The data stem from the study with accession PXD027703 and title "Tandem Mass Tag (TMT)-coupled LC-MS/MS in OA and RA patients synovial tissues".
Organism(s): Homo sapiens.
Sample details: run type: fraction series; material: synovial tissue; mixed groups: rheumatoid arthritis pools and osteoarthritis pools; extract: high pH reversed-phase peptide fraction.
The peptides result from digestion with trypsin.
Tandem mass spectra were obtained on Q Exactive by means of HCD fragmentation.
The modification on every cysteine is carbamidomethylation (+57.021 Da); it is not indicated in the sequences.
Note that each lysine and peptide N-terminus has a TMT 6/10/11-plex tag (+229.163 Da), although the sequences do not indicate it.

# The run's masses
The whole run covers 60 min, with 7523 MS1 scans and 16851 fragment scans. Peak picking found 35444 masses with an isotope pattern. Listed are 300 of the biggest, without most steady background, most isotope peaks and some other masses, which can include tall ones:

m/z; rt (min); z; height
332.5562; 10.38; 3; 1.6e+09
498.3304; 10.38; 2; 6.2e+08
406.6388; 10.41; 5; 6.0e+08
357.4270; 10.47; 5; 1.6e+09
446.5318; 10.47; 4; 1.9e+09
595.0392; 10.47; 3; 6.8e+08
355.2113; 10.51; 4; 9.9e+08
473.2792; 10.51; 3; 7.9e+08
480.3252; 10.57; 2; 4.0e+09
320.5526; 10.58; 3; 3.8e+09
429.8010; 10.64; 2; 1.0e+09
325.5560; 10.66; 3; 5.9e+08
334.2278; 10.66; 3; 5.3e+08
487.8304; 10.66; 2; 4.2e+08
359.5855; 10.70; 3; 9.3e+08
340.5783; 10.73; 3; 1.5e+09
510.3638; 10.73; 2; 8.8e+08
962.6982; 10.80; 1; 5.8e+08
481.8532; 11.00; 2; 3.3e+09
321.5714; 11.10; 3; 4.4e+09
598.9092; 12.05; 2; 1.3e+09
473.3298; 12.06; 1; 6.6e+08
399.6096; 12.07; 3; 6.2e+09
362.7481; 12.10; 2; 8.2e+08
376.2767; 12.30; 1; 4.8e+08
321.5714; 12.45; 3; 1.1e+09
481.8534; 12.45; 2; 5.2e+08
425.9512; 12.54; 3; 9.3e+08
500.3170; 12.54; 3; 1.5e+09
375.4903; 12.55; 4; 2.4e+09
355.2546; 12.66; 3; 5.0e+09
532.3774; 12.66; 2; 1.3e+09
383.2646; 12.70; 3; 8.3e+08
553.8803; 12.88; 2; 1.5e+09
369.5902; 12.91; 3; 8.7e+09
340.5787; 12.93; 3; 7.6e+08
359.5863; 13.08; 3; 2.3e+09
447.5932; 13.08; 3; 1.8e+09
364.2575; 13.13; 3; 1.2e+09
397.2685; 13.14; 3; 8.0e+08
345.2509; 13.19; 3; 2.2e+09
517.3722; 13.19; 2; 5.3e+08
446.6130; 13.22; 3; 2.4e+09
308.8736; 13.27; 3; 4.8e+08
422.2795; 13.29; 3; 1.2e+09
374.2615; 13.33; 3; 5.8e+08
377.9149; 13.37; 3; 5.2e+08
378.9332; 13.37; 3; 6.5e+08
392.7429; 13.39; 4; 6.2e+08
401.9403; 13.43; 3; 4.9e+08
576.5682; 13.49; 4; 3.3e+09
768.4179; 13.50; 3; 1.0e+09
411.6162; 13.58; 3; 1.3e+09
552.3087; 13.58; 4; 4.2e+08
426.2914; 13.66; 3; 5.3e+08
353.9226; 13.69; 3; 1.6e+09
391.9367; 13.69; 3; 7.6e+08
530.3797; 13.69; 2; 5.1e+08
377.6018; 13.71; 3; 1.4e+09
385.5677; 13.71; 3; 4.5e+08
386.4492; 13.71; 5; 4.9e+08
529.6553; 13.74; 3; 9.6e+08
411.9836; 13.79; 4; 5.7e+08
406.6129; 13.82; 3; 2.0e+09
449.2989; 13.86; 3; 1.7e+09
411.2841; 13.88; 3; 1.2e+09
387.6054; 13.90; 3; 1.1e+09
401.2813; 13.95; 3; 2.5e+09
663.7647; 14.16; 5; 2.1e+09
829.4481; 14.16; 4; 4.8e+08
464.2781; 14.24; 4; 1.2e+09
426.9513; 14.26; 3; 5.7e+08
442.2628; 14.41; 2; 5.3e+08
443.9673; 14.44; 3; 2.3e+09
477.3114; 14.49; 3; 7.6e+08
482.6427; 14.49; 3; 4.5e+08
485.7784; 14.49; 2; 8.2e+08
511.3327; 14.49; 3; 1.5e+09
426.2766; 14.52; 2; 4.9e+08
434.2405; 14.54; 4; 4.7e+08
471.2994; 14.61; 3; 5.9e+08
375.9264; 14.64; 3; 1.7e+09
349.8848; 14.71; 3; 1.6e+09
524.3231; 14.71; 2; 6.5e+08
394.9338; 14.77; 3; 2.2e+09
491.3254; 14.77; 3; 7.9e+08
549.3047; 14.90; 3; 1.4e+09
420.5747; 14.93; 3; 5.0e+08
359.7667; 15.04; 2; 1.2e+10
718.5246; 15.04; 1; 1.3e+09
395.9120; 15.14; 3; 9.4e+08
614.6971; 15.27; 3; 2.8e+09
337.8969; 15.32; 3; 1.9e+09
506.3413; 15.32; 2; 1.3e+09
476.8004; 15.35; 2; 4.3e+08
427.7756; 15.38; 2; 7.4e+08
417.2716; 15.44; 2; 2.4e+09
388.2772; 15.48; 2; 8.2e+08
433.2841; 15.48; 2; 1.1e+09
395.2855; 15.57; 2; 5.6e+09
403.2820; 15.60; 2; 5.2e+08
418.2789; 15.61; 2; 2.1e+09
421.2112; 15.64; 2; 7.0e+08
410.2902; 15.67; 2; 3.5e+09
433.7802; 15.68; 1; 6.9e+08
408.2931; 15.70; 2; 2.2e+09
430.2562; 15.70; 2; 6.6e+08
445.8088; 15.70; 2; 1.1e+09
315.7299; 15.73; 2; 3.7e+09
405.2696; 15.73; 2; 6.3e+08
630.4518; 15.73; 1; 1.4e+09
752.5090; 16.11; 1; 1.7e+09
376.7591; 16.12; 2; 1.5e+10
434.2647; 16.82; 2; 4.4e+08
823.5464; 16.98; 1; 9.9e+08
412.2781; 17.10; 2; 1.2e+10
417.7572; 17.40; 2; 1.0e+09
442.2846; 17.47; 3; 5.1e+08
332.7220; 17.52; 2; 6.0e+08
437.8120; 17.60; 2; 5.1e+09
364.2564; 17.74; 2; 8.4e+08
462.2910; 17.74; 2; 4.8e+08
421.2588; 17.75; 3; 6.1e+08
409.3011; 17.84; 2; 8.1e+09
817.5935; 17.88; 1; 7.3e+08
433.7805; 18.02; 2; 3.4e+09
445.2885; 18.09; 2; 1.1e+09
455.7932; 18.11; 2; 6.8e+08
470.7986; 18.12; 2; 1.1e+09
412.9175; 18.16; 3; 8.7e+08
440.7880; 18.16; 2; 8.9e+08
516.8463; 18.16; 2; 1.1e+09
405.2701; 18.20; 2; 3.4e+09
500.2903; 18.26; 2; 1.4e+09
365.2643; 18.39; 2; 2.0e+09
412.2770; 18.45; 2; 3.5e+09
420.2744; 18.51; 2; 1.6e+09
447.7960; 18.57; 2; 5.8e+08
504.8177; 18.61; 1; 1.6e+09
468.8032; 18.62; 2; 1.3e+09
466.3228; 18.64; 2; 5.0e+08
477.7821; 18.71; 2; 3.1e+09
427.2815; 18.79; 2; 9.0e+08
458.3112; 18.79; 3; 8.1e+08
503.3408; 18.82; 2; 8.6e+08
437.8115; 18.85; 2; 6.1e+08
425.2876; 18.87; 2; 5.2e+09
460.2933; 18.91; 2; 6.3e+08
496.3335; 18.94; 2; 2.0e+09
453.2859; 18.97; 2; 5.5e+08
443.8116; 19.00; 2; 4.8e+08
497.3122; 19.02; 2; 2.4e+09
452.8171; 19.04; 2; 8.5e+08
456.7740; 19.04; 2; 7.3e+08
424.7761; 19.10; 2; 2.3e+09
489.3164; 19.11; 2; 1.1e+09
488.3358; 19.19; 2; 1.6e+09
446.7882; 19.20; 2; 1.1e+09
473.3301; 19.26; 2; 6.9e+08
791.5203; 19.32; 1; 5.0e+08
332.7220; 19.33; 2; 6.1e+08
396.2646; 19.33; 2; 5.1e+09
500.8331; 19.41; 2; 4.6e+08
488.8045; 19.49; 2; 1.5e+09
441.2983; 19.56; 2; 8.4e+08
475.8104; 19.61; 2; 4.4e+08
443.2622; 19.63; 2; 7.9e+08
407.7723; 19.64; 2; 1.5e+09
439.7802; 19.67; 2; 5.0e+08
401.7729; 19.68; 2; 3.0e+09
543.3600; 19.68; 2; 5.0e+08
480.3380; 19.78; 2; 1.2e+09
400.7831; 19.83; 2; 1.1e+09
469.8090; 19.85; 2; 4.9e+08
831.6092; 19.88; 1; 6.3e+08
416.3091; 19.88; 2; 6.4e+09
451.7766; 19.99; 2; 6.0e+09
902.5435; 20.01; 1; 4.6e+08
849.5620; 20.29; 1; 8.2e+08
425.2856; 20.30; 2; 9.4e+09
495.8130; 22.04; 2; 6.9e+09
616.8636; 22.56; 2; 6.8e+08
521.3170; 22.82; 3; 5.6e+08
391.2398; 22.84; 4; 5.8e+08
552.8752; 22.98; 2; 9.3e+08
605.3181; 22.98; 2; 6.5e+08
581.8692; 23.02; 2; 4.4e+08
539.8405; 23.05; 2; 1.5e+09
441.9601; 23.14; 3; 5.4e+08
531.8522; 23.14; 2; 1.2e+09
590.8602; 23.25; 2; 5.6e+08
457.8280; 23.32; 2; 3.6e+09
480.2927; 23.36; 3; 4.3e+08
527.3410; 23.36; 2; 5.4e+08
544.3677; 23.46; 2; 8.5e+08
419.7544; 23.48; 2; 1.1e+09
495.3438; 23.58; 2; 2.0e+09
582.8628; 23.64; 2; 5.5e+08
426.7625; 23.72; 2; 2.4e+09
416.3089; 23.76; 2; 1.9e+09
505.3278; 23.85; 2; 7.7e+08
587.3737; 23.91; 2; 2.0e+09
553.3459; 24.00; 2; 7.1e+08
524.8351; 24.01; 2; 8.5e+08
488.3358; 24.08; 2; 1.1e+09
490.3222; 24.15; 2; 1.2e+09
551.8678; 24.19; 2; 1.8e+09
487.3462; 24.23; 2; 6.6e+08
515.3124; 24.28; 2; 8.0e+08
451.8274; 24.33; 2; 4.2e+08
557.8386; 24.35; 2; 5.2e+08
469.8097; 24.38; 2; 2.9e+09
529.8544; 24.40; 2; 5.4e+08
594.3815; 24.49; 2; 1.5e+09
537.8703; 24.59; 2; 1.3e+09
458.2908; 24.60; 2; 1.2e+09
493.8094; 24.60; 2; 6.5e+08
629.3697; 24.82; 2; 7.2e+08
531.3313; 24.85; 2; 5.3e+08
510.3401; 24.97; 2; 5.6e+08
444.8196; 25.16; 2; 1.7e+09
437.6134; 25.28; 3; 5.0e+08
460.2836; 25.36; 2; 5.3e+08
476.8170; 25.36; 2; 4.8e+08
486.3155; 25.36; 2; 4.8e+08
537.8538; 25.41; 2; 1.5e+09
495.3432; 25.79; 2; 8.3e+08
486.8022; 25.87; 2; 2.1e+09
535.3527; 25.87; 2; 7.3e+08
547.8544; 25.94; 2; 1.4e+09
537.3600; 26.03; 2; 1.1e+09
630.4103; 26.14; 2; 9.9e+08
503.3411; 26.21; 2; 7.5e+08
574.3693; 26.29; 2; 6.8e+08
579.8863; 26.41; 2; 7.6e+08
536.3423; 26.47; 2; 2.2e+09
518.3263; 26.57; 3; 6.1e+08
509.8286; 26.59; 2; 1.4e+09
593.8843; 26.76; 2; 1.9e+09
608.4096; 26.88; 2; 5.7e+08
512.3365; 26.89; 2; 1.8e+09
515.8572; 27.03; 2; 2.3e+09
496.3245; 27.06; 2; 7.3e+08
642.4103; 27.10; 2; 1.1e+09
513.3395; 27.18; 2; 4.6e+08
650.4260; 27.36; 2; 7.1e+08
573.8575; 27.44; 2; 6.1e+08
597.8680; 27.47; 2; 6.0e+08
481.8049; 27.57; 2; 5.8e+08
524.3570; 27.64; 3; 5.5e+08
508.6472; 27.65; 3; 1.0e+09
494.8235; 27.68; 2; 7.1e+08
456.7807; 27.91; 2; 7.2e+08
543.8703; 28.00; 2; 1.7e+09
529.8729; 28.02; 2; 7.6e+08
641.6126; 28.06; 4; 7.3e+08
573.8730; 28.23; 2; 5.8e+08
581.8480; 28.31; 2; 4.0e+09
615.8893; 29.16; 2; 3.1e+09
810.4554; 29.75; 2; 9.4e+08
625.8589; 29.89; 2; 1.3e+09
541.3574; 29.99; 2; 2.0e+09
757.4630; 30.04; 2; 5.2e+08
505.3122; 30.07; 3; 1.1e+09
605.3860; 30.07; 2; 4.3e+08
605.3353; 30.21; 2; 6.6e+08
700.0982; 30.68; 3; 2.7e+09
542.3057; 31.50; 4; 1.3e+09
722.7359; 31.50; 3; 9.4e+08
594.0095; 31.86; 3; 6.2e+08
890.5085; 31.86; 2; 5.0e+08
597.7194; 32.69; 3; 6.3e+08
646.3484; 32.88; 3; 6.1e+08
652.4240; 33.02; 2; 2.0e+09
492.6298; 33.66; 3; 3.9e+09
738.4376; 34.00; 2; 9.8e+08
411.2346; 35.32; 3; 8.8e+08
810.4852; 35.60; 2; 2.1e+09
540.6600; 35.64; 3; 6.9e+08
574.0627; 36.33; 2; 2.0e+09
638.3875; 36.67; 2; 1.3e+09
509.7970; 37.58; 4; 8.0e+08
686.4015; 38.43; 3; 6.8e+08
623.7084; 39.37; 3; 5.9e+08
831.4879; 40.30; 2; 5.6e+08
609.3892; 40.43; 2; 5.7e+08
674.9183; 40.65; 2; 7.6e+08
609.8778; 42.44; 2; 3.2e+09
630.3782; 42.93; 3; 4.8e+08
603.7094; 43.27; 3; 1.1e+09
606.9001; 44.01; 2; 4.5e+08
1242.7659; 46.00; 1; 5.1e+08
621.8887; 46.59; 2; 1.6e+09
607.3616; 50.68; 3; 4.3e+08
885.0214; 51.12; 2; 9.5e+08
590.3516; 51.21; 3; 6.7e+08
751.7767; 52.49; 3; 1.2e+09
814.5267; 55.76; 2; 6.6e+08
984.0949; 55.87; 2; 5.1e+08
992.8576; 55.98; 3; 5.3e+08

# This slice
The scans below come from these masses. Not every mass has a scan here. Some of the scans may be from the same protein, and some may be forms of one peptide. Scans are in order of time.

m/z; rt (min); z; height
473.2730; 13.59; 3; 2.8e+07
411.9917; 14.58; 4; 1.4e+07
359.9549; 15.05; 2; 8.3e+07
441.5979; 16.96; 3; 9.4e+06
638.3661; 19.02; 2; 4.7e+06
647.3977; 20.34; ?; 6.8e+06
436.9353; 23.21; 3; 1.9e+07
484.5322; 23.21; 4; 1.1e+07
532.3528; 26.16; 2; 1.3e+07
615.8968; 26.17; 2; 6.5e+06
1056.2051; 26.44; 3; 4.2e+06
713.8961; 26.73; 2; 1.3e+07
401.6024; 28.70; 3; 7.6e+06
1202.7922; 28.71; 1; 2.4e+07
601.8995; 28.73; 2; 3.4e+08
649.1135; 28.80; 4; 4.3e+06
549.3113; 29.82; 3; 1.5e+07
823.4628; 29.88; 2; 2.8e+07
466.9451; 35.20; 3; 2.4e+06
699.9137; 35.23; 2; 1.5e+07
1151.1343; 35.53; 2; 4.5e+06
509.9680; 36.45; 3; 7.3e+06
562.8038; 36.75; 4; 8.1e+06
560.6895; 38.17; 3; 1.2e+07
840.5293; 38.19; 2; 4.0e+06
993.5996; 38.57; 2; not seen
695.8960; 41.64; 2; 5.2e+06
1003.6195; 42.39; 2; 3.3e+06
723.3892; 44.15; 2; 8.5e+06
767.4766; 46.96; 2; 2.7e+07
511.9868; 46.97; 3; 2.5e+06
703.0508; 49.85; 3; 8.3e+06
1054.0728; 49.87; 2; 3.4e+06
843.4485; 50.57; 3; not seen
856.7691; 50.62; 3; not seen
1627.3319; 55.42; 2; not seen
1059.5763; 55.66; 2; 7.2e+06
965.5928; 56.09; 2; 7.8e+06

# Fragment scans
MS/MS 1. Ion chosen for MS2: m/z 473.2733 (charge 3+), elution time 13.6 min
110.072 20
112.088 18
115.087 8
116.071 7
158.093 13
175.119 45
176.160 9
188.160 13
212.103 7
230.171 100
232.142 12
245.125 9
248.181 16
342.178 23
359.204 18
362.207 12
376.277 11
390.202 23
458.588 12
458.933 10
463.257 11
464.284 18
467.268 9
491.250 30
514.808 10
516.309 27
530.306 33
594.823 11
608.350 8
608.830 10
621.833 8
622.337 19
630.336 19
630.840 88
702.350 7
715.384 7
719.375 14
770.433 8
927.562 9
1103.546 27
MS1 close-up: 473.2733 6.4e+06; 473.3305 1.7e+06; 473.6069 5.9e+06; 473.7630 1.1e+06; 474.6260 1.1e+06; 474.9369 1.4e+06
Fragment annotation: 112.088 (R-NH3 immonium), 158.093 (y1-NH3), 175.119 (y1), 230.171 (intact tag), 245.125 (y2-NH3), 342.178 (y3-NH3), 359.204 (y3), 362.207 (a1), 390.202 (b1), 463.257 (a2), 464.284 (y6++), 467.268 (precursor-H2O+++), 491.250 (b2), 514.808 (y7++), 530.306 (b5++), 702.350 (b4), 927.562 (y6)
Ranked matches: {"CTPNKPSR": "confident"}

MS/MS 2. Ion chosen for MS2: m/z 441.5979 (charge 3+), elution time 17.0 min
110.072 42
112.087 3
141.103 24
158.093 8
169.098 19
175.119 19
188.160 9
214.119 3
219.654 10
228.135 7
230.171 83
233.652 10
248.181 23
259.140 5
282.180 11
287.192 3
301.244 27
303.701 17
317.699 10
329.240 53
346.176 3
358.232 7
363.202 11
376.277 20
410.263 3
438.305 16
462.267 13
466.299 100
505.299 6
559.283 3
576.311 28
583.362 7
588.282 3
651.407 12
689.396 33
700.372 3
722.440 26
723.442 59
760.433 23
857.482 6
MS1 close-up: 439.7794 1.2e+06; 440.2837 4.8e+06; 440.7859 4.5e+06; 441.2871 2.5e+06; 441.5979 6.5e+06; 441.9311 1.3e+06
Fragment annotation: 110.072 (H immonium), 112.087 (R-NH3 immonium), 141.103 (internal PA-CO), 158.093 (y1-NH3), 169.098 (internal PA), 175.119 (y1), 214.119 (internal NV), 228.135 (internal LN), 230.171 (intact tag), 233.652 (b2++), 259.140 (y2-NH3), 282.180 (b3++), 301.244 (a1), 317.699 (b4++), 329.240 (b1), 346.176 (y3-NH3), 363.202 (y3), 438.305 (a2), 462.267 (y4), 466.299 (b2), 559.283 (y5-NH3), 576.311 (y5), 689.396 (y6), 760.433 (y7), 857.482 (y8)
Ranked matches: {"VHPALNVSTR": "confident"}

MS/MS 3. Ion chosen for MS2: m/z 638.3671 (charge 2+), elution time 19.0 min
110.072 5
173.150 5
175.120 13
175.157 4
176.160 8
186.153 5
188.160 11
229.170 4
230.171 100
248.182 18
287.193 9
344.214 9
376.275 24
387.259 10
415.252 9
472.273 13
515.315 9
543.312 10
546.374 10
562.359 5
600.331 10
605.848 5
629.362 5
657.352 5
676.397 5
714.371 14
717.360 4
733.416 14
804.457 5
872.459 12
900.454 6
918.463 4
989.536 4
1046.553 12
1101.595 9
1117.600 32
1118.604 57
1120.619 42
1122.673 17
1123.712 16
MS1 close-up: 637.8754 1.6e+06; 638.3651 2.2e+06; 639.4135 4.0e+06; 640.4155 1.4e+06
Fragment annotation: 230.171 (intact tag), 287.193 (b1), 344.214 (b2), 376.275 (y1), 387.259 (a3), 415.252 (b3), 472.273 (b4), 515.315 (a5), 543.312 (b5), 562.359 (y2), 600.331 (b6), 629.362 (precursor-H2O++), 657.352 (b7), 676.397 (y4), 714.371 (b8), 733.416 (y5), 804.457 (y6), 872.459 (a9), 900.454 (b9), 989.536 (y9)
Ranked matches: {"GGAGAGGGWK": "confident"}

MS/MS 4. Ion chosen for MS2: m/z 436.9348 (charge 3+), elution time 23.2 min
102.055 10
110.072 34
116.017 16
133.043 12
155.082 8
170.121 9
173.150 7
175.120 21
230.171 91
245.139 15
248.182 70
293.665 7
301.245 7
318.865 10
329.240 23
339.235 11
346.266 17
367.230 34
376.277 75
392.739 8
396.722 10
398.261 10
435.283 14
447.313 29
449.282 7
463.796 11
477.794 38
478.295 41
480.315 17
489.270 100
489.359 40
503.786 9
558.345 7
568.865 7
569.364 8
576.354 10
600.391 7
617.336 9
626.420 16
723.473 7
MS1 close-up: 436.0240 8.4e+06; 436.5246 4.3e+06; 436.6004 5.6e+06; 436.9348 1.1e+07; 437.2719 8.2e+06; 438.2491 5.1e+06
Fragment annotation: 110.072 (H immonium), 133.043 (C(cam) immonium), 230.171 (intact tag), 301.245 (a1), 329.240 (b1), 376.277 (y1), 489.270 (b2), 489.359 (y2), 626.420 (y3), 723.473 (y4)
Ranked matches: {"VCPPHLK": "confident"}

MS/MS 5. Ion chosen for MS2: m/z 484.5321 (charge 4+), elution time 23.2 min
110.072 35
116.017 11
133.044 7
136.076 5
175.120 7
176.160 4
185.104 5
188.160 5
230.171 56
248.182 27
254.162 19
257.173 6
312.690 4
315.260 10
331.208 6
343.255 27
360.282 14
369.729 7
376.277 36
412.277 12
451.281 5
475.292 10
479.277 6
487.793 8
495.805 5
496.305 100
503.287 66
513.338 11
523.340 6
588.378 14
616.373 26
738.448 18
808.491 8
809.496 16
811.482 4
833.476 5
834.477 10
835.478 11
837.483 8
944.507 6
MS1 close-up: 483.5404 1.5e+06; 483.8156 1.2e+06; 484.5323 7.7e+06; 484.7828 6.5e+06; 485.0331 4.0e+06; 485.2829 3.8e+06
Fragment annotation: 110.072 (H immonium), 133.044 (C(cam) immonium), 230.171 (intact tag), 254.162 (internal PR), 257.173 (y2++), 312.690 (y3-NH3++), 315.260 (a1), 331.208 (y6+++), 343.255 (b1), 369.729 (y4++), 376.277 (y1), 475.292 (a2), 479.277 (internal PRPQ), 487.793 (y6-NH3++), 496.305 (y6++), 503.287 (b2), 513.338 (y2), 588.378 (a3), 616.373 (b3), 738.448 (y4), 811.482 (b5-H2O), 944.507 (b6)
Ranked matches: {"ICLVNDPRPQHK": "confident"}

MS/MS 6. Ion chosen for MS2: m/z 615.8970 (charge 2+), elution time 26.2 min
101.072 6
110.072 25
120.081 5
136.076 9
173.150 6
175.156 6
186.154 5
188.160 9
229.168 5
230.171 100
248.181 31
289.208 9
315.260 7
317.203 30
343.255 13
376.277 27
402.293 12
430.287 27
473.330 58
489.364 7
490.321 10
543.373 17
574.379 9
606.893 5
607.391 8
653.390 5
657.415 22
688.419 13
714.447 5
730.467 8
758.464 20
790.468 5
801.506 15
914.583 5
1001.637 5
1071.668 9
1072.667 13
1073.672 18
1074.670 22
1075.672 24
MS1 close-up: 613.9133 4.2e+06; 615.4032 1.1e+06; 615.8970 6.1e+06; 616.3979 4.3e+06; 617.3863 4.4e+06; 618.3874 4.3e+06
Fragment annotation: 230.171 (intact tag), 289.208 (a1), 317.203 (b1), 376.277 (y1), 402.293 (a2), 430.287 (b2), 473.330 (y2), 543.373 (b3), 574.379 (y3), 606.893 (precursor-H2O++), 607.391 (precursor-H2O++ isotope), 657.415 (b4), 688.419 (y4), 730.467 (a5), 758.464 (b5), 801.506 (y5), 914.583 (y6)
Ranked matches: {"SILNTPK": "confident"}

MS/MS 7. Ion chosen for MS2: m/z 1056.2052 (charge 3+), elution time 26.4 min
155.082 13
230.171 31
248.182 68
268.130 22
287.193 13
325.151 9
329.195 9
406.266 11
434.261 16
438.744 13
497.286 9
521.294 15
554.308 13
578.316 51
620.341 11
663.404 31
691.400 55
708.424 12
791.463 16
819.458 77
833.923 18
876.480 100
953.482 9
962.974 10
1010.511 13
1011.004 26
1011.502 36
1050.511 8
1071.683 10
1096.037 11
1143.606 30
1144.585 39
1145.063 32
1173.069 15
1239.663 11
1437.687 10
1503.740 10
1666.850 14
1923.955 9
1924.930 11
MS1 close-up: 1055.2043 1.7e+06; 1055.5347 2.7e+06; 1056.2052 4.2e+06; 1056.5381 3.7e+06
Fragment annotation: 230.171 (intact tag), 497.286 (y4), 578.316 (y10++), 691.400 (y6), 819.458 (y7), 1010.511 (y9-NH3)
Ranked matches: {"QGPAMDGTAAEPRP(ox)GAGSLQHAQPPPQPR as its M+2 isotope": "tentative", "QGPAM(ox)DGTAAEPRPGAGSLQHAQPPPQPR as its M+2 isotope": "doubtful"}

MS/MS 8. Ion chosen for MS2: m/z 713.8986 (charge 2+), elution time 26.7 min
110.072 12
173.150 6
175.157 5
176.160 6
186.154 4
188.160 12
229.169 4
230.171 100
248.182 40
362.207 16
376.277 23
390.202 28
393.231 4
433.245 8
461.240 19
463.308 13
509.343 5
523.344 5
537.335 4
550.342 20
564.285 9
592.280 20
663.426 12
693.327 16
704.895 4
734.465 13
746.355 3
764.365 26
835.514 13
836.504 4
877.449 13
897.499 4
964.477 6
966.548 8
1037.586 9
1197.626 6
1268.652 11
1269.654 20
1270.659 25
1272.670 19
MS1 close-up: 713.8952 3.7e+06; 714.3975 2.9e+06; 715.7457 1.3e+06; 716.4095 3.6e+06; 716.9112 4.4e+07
Fragment annotation: 230.171 (intact tag), 362.207 (a1), 376.277 (y1), 390.202 (b1), 433.245 (a2), 461.240 (b2), 463.308 (y2), 550.342 (y3), 564.285 (a3), 592.280 (b3), 663.426 (y4), 693.327 (b4), 704.895 (precursor-H2O++), 734.465 (y5), 746.355 (b5-H2O), 764.365 (b5), 835.514 (y6), 877.449 (b6), 964.477 (b7), 966.548 (y7), 1037.586 (y8)
Ranked matches: {"CAMTALSSK": "confident"}

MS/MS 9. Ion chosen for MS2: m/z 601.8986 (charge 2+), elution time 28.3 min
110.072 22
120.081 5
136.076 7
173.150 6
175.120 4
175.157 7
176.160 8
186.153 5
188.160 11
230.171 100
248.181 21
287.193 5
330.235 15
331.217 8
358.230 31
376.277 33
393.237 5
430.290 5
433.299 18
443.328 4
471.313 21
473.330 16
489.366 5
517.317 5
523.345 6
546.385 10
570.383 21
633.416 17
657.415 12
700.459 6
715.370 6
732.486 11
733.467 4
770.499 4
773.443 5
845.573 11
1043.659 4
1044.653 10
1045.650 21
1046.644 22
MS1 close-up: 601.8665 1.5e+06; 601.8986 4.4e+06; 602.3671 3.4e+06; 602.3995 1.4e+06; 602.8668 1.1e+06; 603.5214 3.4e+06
Fragment annotation: 230.171 (intact tag), 330.235 (a1), 358.230 (b1), 376.277 (y1), 433.299 (y2), 471.313 (b2), 546.385 (y3), 570.383 (b3), 633.416 (y4), 657.415 (b4), 732.486 (y5), 770.499 (b5), 845.573 (y6)
Ranked matches: {"QLVSIGK": "confident"}

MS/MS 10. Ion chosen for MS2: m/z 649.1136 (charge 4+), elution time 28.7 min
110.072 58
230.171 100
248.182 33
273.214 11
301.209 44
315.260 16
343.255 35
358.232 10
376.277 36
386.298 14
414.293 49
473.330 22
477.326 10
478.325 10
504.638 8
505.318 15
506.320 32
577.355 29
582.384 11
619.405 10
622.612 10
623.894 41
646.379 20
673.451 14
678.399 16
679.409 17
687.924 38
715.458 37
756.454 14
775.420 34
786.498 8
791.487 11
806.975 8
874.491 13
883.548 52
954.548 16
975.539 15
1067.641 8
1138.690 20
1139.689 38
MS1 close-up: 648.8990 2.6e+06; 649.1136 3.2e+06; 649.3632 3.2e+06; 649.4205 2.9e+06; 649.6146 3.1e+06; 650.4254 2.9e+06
Fragment annotation: -
Ranked matches: no peptide assigned

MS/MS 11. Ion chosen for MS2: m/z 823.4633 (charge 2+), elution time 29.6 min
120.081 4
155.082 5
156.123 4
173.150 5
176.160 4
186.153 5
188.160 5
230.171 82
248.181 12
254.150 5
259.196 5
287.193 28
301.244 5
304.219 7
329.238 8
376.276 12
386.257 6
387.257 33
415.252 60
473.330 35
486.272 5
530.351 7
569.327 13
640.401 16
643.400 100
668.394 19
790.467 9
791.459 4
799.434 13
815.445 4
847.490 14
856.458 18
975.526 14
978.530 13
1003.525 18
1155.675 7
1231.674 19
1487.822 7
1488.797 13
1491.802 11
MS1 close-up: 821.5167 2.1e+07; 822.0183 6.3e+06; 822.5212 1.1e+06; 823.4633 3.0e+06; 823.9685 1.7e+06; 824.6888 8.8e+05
Fragment annotation: 120.081 (F immonium), 155.082 (internal PG), 230.171 (intact tag), 254.150 (internal PGV), 259.196 (a1), 287.193 (b1), 376.276 (y1), 387.257 (a2), 415.252 (b2), 473.330 (y2), 530.351 (y3), 569.327 (b4), 640.401 (a5), 643.400 (y4), 668.394 (b5), 790.467 (y5), 799.434 (b6), 847.490 (y6), 856.458 (b7), 975.526 (a8), 978.530 (y7), 1003.525 (b8), 1231.674 (y10)
Ranked matches: {"GQPGVMGFP(ox)GPK": "confident"}

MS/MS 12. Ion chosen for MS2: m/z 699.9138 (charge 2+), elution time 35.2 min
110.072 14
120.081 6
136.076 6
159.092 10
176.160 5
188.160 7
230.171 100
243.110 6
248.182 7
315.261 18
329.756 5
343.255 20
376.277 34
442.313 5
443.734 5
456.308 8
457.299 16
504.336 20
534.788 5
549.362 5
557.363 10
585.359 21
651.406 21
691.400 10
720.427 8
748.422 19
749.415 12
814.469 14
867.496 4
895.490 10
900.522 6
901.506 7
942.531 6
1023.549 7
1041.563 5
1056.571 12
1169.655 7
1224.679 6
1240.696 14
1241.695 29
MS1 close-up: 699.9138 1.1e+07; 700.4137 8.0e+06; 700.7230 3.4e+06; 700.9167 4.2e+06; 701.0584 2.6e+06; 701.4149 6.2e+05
Fragment annotation: 120.081 (F immonium), 136.076 (Y immonium), 230.171 (intact tag), 243.110 (internal NQ), 315.261 (a1), 343.255 (b1), 376.277 (y1), 457.299 (b2), 504.336 (y2), 557.363 (a3), 585.359 (b3), 651.406 (y3), 691.400 (precursor-NH3++), 720.427 (a4), 748.422 (b4), 814.469 (y4), 867.496 (a5), 895.490 (b5), 942.531 (y5), 1023.549 (b6), 1056.571 (y6)
Ranked matches: {"LNQYFQK": "confident"}

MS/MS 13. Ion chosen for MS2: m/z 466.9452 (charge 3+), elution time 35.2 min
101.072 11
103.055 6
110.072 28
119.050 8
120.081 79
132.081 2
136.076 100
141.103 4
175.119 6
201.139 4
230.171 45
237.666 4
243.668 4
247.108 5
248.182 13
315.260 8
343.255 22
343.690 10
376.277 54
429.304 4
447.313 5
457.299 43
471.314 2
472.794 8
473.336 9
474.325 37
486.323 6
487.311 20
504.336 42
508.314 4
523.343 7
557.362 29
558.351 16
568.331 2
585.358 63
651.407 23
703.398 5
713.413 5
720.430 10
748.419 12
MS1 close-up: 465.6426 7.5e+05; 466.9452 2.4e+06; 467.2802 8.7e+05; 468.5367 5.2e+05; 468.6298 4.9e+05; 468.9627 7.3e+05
The same neutral mass as scan 12, at another charge and at about the same time. Recurring here: scan 12's b1, b2, b3, b4, y1, y2 and y3.
Fragment annotation: 101.072 (Q immonium), 120.081 (F immonium), 136.076 (Y immonium), 230.171 (intact tag), 315.260 (a1), 343.255 (b1), 376.277 (y1), 429.304 (a2), 457.299 (b2), 486.323 (y2-H2O), 487.311 (y2-NH3), 504.336 (y2), 557.362 (a3), 568.331 (b3-NH3), 585.358 (b3), 651.407 (y3), 720.430 (a4), 748.419 (b4)
Ranked matches: {"LNQYFQK": "confident"}

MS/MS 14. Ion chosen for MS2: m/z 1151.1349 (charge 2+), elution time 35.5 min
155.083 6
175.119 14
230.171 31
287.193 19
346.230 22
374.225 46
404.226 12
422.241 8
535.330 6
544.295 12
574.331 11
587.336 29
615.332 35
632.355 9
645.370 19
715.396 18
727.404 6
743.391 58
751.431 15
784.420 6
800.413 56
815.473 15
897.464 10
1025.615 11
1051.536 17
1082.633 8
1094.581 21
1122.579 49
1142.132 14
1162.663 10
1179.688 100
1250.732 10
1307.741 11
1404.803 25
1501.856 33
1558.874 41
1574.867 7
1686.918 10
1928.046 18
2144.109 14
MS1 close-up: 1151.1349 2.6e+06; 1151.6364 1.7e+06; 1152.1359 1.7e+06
Fragment annotation: 155.083 (internal GP), 175.119 (y1), 230.171 (intact tag), 287.193 (b1), 346.230 (a2), 374.225 (b2), 404.226 (y4), 422.241 (internal PGPLG), 535.330 (internal PGPLGI), 544.295 (b4), 574.331 (y6), 587.336 (a5), 615.332 (b5), 645.370 (y7), 715.396 (a6), 743.391 (b6), 751.431 (y17++), 800.413 (b7), 815.473 (y9), 897.464 (b8), 1025.615 (y11), 1051.536 (b10), 1082.633 (y12), 1094.581 (a11), 1122.579 (b11), 1142.132 (precursor-H2O++), 1162.663 (y13-NH3), 1179.688 (y13), 1250.732 (y14), 1307.741 (y15), 1404.803 (y16), 1501.856 (y17), 1558.874 (y18), 1928.046 (y22)
Ranked matches: {"GSP(ox)GAQGPPGAPGPLGIAGITGAR": "leaning"}

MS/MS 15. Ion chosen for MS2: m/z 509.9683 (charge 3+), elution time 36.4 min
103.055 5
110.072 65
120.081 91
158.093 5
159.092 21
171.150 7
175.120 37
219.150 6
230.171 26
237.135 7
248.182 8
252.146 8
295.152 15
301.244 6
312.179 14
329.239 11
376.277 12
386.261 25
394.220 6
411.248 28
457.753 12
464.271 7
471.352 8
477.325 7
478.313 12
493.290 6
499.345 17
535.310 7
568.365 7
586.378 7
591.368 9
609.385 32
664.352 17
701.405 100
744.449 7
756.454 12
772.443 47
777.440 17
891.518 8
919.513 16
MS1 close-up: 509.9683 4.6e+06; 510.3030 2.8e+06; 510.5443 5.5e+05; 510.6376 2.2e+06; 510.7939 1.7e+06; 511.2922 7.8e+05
Fragment annotation: 110.072 (H immonium), 120.081 (F immonium), 158.093 (y1-NH3), 175.120 (y1), 230.171 (intact tag), 237.135 (internal VH), 295.152 (y2-NH3), 301.244 (a1), 312.179 (y2), 329.239 (b1), 386.261 (b2), 394.220 (y3-NH3), 411.248 (y3), 471.352 (a3), 493.290 (y4-NH3), 499.345 (b3), 568.365 (b4-H2O), 586.378 (b4), 609.385 (y5), 701.405 (b5), 744.449 (a6), 756.454 (y6), 772.443 (b6), 891.518 (a7), 919.513 (b7)
Ranked matches: {"VGLSDAFVVVHR": "confident"}

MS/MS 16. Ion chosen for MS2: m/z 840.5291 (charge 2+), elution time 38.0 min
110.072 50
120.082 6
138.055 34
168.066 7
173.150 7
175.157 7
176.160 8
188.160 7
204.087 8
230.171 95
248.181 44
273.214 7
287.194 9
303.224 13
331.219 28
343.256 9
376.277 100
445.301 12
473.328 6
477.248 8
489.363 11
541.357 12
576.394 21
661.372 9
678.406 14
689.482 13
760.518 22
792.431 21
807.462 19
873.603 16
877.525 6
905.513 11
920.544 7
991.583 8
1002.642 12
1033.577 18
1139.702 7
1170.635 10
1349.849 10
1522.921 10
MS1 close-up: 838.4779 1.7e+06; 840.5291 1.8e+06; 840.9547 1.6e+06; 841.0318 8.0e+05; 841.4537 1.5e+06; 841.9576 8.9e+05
Fragment annotation: 110.072 (H immonium), 230.171 (intact tag), 303.224 (a1), 331.219 (b1), 376.277 (y1), 477.248 (internal PLHE), 489.363 (y2), 541.357 (b3), 576.394 (y3), 661.372 (internal PLHEIA), 689.482 (y4), 760.518 (y5), 807.462 (b5), 873.603 (y6), 920.544 (b6), 991.583 (b7), 1002.642 (y7), 1139.702 (y8), 1349.849 (y10)
Ranked matches: {"TPLHEIALSIK": "confident"}

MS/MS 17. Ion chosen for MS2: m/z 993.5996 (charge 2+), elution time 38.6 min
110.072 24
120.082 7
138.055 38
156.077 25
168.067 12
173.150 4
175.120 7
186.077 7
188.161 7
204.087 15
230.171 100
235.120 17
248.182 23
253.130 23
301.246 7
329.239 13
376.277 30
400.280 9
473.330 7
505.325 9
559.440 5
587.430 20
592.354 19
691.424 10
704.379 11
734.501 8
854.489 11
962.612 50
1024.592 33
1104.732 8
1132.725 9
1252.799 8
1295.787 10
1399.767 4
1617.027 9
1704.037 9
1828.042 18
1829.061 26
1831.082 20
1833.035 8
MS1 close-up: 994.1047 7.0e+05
Fragment annotation: 120.082 (F immonium), 230.171 (intact tag), 376.277 (y1), 505.325 (y2), 559.440 (a1), 587.430 (b1), 592.354 (y3), 691.424 (y4), 734.501 (b2), 854.489 (y5), 962.612 (b4), 1024.592 (y7), 1104.732 (a6), 1132.725 (b6), 1295.787 (b7), 1399.767 (y10)
Ranked matches: {"KFLDGIYVSEK": "confident"}

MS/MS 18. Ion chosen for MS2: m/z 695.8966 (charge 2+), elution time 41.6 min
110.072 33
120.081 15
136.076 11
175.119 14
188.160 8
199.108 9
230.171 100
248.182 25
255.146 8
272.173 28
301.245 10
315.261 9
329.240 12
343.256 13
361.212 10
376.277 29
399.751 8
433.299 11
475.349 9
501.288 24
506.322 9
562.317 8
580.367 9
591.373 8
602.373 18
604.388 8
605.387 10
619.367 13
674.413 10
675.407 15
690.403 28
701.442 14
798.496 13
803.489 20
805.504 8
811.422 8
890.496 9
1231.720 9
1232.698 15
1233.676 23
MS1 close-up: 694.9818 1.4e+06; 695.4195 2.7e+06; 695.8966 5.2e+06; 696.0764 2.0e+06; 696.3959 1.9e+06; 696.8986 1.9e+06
Fragment annotation: 120.081 (F immonium), 136.076 (Y immonium), 230.171 (intact tag), 301.245 (a1), 329.240 (b1), 376.277 (y1), 433.299 (y2), 501.288 (b3), 580.367 (y3), 811.422 (b5), 890.496 (y5)
Ranked matches: {"VGDYFFGK": "confident"}

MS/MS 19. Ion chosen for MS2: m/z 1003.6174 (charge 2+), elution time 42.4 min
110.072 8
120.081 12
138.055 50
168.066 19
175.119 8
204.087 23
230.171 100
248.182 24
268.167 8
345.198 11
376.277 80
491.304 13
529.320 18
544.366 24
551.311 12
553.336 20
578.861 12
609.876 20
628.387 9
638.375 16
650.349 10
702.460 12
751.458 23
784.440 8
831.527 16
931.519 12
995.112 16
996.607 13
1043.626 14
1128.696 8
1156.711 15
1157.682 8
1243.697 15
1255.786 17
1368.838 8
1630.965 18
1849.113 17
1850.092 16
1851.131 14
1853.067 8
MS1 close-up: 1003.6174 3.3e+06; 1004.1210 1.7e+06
Fragment annotation: 120.081 (F immonium), 230.171 (intact tag), 345.198 (b1), 376.277 (y1), 491.304 (y2), 578.861 (b6++), 628.387 (b7++), 638.375 (y3), 702.460 (b2), 751.458 (y4), 831.527 (y10++), 995.112 (precursor-NH3++), 1043.626 (b5), 1156.711 (b6), 1255.786 (b7), 1630.965 (b10)
Ranked matches: {"DKLNNLVLFDK": "confident"}

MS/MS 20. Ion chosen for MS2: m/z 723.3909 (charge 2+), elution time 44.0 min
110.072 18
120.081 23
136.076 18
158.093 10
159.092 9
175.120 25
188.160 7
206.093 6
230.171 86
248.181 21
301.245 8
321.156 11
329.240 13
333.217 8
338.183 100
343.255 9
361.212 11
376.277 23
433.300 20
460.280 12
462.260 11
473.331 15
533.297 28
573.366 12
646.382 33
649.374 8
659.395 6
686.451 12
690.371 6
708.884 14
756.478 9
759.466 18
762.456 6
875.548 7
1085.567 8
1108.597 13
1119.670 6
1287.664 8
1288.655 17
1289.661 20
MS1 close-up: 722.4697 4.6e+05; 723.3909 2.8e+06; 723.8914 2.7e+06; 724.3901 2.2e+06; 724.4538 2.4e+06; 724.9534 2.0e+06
Fragment annotation: 120.081 (F immonium), 136.076 (Y immonium), 158.093 (y1-NH3), 175.120 (y1), 230.171 (intact tag), 321.156 (y2-NH3), 333.217 (a1), 338.183 (y2), 361.212 (b1), 462.260 (b2), 533.297 (b3), 646.382 (b4), 759.466 (b5), 1085.567 (y9), 1108.597 (b8)
Ranked matches: {"MTAIIFSDYR": "confident"}

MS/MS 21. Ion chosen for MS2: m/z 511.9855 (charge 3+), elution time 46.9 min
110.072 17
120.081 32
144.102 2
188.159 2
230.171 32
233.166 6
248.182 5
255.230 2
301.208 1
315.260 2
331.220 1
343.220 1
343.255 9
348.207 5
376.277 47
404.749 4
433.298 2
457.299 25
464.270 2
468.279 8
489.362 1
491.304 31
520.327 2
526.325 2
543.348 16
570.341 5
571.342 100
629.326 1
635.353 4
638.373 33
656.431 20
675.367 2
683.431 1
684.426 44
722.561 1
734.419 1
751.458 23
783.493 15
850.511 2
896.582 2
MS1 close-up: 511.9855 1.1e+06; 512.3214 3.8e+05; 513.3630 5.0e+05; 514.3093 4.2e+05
Compared with scan 19, the neutral mass is about 472.29 Da lighter. Recurring here: that scan's y1, y2, y3 and y4. Moved by the same mass: scan 19's b5 to 571.342 (b3 here), b6 to 684.426 (b4 here), b7 to 783.493 (b5 here).
Fragment annotation: 120.081 (F immonium), 230.171 (intact tag), 315.260 (a1), 343.255 (b1), 376.277 (y1), 457.299 (b2), 491.304 (y2), 543.348 (a3), 571.342 (b3), 638.373 (y3), 656.431 (a4), 684.426 (b4), 751.458 (y4), 783.493 (b5), 896.582 (b6)
Ranked matches: {"LNNLVLFDK": "confident"}

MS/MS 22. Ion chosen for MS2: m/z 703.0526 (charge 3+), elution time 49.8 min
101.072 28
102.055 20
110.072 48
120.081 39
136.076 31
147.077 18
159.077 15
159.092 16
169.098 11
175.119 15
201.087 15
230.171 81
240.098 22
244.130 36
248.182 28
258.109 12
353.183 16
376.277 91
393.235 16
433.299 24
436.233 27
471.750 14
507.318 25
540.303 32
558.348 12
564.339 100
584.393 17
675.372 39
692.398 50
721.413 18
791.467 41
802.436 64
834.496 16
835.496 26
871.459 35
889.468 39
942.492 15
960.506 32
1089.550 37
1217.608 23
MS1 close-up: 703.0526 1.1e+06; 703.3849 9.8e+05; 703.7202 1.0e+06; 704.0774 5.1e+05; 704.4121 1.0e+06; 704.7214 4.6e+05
Fragment annotation: 101.072 (Q immonium), 102.055 (E immonium), 120.081 (F immonium), 136.076 (Y immonium), 159.077 (internal SA), 201.087 (internal AE), 230.171 (intact tag), 240.098 (internal EQ-H2O), 258.109 (internal EQ), 376.277 (y1), 393.235 (b1), 507.318 (y2), 540.303 (b2), 564.339 (y3), 675.372 (a3), 692.398 (y4), 791.467 (y5), 802.436 (b4), 871.459 (b5-H2O), 889.468 (b5), 942.492 (b6-H2O), 960.506 (b6), 1089.550 (b7), 1217.608 (b8)
Ranked matches: {"YFYVSAEQVVQGMK": "confident"}

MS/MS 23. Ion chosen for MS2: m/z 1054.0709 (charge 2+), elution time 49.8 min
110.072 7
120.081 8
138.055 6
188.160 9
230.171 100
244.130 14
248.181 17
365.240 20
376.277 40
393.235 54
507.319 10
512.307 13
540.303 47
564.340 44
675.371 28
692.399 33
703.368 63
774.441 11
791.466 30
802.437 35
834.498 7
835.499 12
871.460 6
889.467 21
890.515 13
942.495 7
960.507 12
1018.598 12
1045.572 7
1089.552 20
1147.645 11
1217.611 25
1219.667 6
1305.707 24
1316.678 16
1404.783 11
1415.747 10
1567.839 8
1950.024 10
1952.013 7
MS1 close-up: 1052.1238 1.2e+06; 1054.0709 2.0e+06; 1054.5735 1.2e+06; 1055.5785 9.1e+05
Same neutral mass as scan 22, in a different charge state and at about the same time. Shared peaks include scan 22's b6, b7, b8, y1, y2, y3, y4 and y5.
Fragment annotation: 120.081 (F immonium), 230.171 (intact tag), 365.240 (a1), 376.277 (y1), 393.235 (b1), 507.319 (y2), 512.307 (a2), 540.303 (b2), 564.340 (y3), 675.371 (a3), 692.399 (y4), 703.368 (b3), 774.441 (y5-NH3), 791.466 (y5), 802.437 (b4), 871.460 (b5-H2O), 889.467 (b5), 942.495 (b6-H2O), 960.507 (b6), 1018.598 (y7), 1089.552 (b7), 1147.645 (y8), 1217.611 (b8), 1305.707 (y10), 1316.678 (b9), 1404.783 (y11), 1415.747 (b10), 1567.839 (y12)
Ranked matches: {"YFYVSAEQVVQGMK": "confident"}

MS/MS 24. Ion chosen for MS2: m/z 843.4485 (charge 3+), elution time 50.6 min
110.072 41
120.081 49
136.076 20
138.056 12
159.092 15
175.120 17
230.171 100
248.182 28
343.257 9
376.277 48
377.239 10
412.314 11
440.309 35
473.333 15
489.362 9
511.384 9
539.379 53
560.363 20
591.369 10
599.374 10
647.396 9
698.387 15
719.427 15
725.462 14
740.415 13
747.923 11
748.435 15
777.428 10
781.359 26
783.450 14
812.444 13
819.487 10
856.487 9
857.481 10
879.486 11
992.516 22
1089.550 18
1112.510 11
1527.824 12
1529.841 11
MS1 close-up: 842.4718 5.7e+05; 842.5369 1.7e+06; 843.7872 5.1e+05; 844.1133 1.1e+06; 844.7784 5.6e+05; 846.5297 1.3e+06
Fragment annotation: 120.081 (F immonium), 230.171 (intact tag), 376.277 (y1), 560.363 (y3), 647.396 (y4), 740.415 (b6), 748.435 (y5), 879.486 (y6), 1089.550 (b9)
Ranked matches: {"VAPADGFSDLAM(ox)QVMTSPSK as its M+2 isotope": "fairly confident"}

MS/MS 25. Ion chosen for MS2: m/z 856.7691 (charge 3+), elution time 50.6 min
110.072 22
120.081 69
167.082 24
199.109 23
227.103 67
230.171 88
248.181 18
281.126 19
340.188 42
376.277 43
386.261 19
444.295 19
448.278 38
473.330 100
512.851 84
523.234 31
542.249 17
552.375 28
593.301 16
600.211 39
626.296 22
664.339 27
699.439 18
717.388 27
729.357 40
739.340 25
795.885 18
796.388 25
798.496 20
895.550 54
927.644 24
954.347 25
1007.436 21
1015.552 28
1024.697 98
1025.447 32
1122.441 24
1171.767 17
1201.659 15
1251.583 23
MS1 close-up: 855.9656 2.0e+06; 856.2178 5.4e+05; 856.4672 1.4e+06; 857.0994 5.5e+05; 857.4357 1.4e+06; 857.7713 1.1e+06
Fragment annotation: 230.171 (intact tag), 444.295 (y4), 593.301 (b3), 664.339 (b4), 717.388 (y7), 1007.436 (b8-H2O), 1015.552 (y10), 1025.447 (b8), 1201.659 (y12)
Ranked matches: {"TMMACGGSIQTSVNALSADVLGR": "fairly confident"}

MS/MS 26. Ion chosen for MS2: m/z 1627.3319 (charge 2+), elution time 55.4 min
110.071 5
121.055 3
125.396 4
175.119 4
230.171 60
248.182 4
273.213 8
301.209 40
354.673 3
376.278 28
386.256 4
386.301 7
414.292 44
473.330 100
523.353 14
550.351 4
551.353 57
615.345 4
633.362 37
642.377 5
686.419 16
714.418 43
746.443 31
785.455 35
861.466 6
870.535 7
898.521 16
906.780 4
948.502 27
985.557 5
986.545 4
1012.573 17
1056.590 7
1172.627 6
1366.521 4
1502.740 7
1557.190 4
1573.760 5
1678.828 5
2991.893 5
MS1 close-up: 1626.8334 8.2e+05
Fragment annotation: 110.071 (H immonium), 230.171 (intact tag), 273.213 (a1), 301.209 (b1), 376.278 (y1), 386.301 (a2), 414.292 (b2), 473.330 (y2), 523.353 (a3), 551.353 (b3), 615.345 (y3-H2O), 633.362 (y3), 686.419 (a4), 714.418 (b4), 746.443 (y4), 785.455 (b5), 861.466 (y5), 898.521 (b6), 948.502 (y6), 1012.573 (b7), 1172.627 (b8), 1502.740 (b11), 1573.760 (b12)
Ranked matches: {"AIHYALNCCGLAGGVEQFISDICPK as its M+2 isotope": "confident"}

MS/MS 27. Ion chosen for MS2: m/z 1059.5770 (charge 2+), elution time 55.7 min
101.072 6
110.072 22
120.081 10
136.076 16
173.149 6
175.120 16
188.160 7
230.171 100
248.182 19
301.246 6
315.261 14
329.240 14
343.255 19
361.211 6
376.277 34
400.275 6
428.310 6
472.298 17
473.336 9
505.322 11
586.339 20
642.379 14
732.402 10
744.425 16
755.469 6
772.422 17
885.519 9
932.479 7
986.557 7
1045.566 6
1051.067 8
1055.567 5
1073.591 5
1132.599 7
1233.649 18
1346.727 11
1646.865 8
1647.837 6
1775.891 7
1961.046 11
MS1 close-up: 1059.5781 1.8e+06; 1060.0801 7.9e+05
Fragment annotation: 101.072 (Q immonium), 175.120 (y1), 230.171 (intact tag), 315.261 (a1), 343.255 (b1), 472.298 (b2), 586.339 (b3), 732.402 (y6), 744.425 (a4), 772.422 (b4), 885.519 (b5), 932.479 (y8), 986.557 (b6), 1045.566 (y9), 1051.067 (precursor-NH3++), 1055.567 (b7-H2O), 1073.591 (b7), 1132.599 (y10), 1233.649 (y11), 1346.727 (y12), 1646.865 (y14), 1775.891 (y15)
Ranked matches: {"LENWITSLAESQLQTR": "confident"}

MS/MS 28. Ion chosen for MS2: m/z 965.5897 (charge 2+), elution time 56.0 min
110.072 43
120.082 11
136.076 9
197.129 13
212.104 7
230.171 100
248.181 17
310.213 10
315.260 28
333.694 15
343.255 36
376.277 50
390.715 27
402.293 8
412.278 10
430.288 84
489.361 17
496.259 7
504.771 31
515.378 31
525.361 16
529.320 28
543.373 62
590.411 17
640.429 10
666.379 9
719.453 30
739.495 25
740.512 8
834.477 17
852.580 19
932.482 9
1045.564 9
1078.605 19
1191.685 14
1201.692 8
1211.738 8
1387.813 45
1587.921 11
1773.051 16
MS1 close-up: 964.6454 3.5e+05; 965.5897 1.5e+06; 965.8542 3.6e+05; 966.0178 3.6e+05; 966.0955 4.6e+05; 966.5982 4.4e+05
Fragment annotation: 197.129 (internal PV), 230.171 (intact tag), 310.213 (internal LPV), 315.260 (a1), 343.255 (b1), 376.277 (y1), 402.293 (a2), 412.278 (b2-H2O), 430.288 (b2), 489.361 (y2), 515.378 (a3), 525.361 (b3-H2O), 543.373 (b3), 590.411 (y3), 640.429 (b4), 719.453 (y4), 739.495 (b5), 834.477 (y5), 852.580 (b6), 1078.605 (y7), 1191.685 (y8), 1211.738 (b9), 1387.813 (y10), 1587.921 (y12)
Ranked matches: {"ISLPVILMDETLK": "confident"}

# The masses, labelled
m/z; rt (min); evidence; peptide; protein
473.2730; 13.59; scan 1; CTPNKPSR; ATP2A2
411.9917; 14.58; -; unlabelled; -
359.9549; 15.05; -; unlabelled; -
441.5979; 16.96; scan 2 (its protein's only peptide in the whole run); VHPALNVSTR; PGGT1B (rests on one peptide)
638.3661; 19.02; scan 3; GGAGAGGGWK; GLG1
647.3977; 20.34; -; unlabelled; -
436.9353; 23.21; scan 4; VCPPHLK; NUMA1
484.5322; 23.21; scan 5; ICLVNDPRPQHK; BLMH
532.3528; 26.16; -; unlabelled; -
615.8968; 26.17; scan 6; SILNTPK; NUMA1
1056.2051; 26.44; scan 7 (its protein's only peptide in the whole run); QGPAMDGTAAEPRP(ox)GAGSLQHAQPPPQPR as its M+2 isotope (only a guess); PDPK1 (or a close relative), if the peptide is right (rests on one peptide)
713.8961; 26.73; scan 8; CAMTALSSK; CCT7
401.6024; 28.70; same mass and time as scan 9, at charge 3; QLVSIGK; ERAP1
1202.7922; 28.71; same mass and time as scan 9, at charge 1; QLVSIGK; ERAP1
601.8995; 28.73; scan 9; QLVSIGK; ERAP1
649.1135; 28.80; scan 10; unlabelled; -
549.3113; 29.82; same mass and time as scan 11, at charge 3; GQPGVMGFP(ox)GPK; COL3A1 (or a close relative)
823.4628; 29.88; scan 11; GQPGVMGFP(ox)GPK; COL3A1 (or a close relative)
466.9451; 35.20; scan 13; LNQYFQK; DHX9
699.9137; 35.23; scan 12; LNQYFQK; DHX9
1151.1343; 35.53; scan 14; GSP(ox)GAQGPPGAPGPLGIAGITGAR (uncertain); COL3A1, if the peptide is right
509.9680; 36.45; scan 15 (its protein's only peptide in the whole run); VGLSDAFVVVHR; PLXDC2 (rests on one peptide)
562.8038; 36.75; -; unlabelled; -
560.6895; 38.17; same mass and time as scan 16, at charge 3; TPLHEIALSIK; DHX9
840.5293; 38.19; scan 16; TPLHEIALSIK; DHX9
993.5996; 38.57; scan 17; KFLDGIYVSEK; RPL9
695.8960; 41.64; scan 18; VGDYFFGK; ERAP1
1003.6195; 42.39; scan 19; DKLNNLVLFDK; RPS25
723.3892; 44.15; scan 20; MTAIIFSDYR; GLG1
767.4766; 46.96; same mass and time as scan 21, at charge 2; LNNLVLFDK; RPS25
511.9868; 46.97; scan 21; LNNLVLFDK; RPS25
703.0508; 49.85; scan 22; YFYVSAEQVVQGMK; TXNDC12
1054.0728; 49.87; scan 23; YFYVSAEQVVQGMK; TXNDC12
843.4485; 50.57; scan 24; VAPADGFSDLAM(ox)QVMTSPSK as its M+2 isotope; GLG1
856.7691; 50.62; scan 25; TMMACGGSIQTSVNALSADVLGR; CCT7
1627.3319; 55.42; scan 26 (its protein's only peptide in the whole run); AIHYALNCCGLAGGVEQFISDICPK as its M+2 isotope; CD9 (rests on one peptide)
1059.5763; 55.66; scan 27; LENWITSLAESQLQTR; STAT3
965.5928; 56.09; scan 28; ISLPVILMDETLK; ATP2A2

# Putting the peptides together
- Scans 1 and 28: 2 peptides of Sarcoplasmic/endoplasmic reticulum calcium ATPase 2 (ATP2A2, P16615). These scans cover residues 498-505 and 972-984 of its 1042 residues.
- Scans 3, 20 and 24: 3 peptides of Golgi apparatus protein 1 (GLG1, Q92896). These scans cover residues 102-111, 223-232 and 1125-1144 of its 1179 residues.
- Scans 4 and 6: 2 peptides of Nuclear mitotic apparatus protein 1 (NUMA1, Q14980). These scans cover residues 1929-1935 and 2051-2057 of its 2115 residues.
- Scans 8 and 25: 2 peptides of T-complex protein 1 subunit eta (CCT7, Q99832). These scans cover residues 158-166 and 322-344 of its 543 residues.
- Scans 9 and 18: 2 peptides of Endoplasmic reticulum aminopeptidase 1 (ERAP1, Q9NZ08). These scans cover residues 396-403 and 645-651 of its 941 residues.
- Scans 12, 13 and 16: 2 peptides of ATP-dependent RNA helicase A (DHX9, Q08211). These scans cover residues 185-191 and 796-806 of its 1270 residues.
- Scans 19 and 21: 2 peptides of Small ribosomal subunit protein eS25 (RPS25, P62851). These scans cover residues 42-52 of its 125 residues.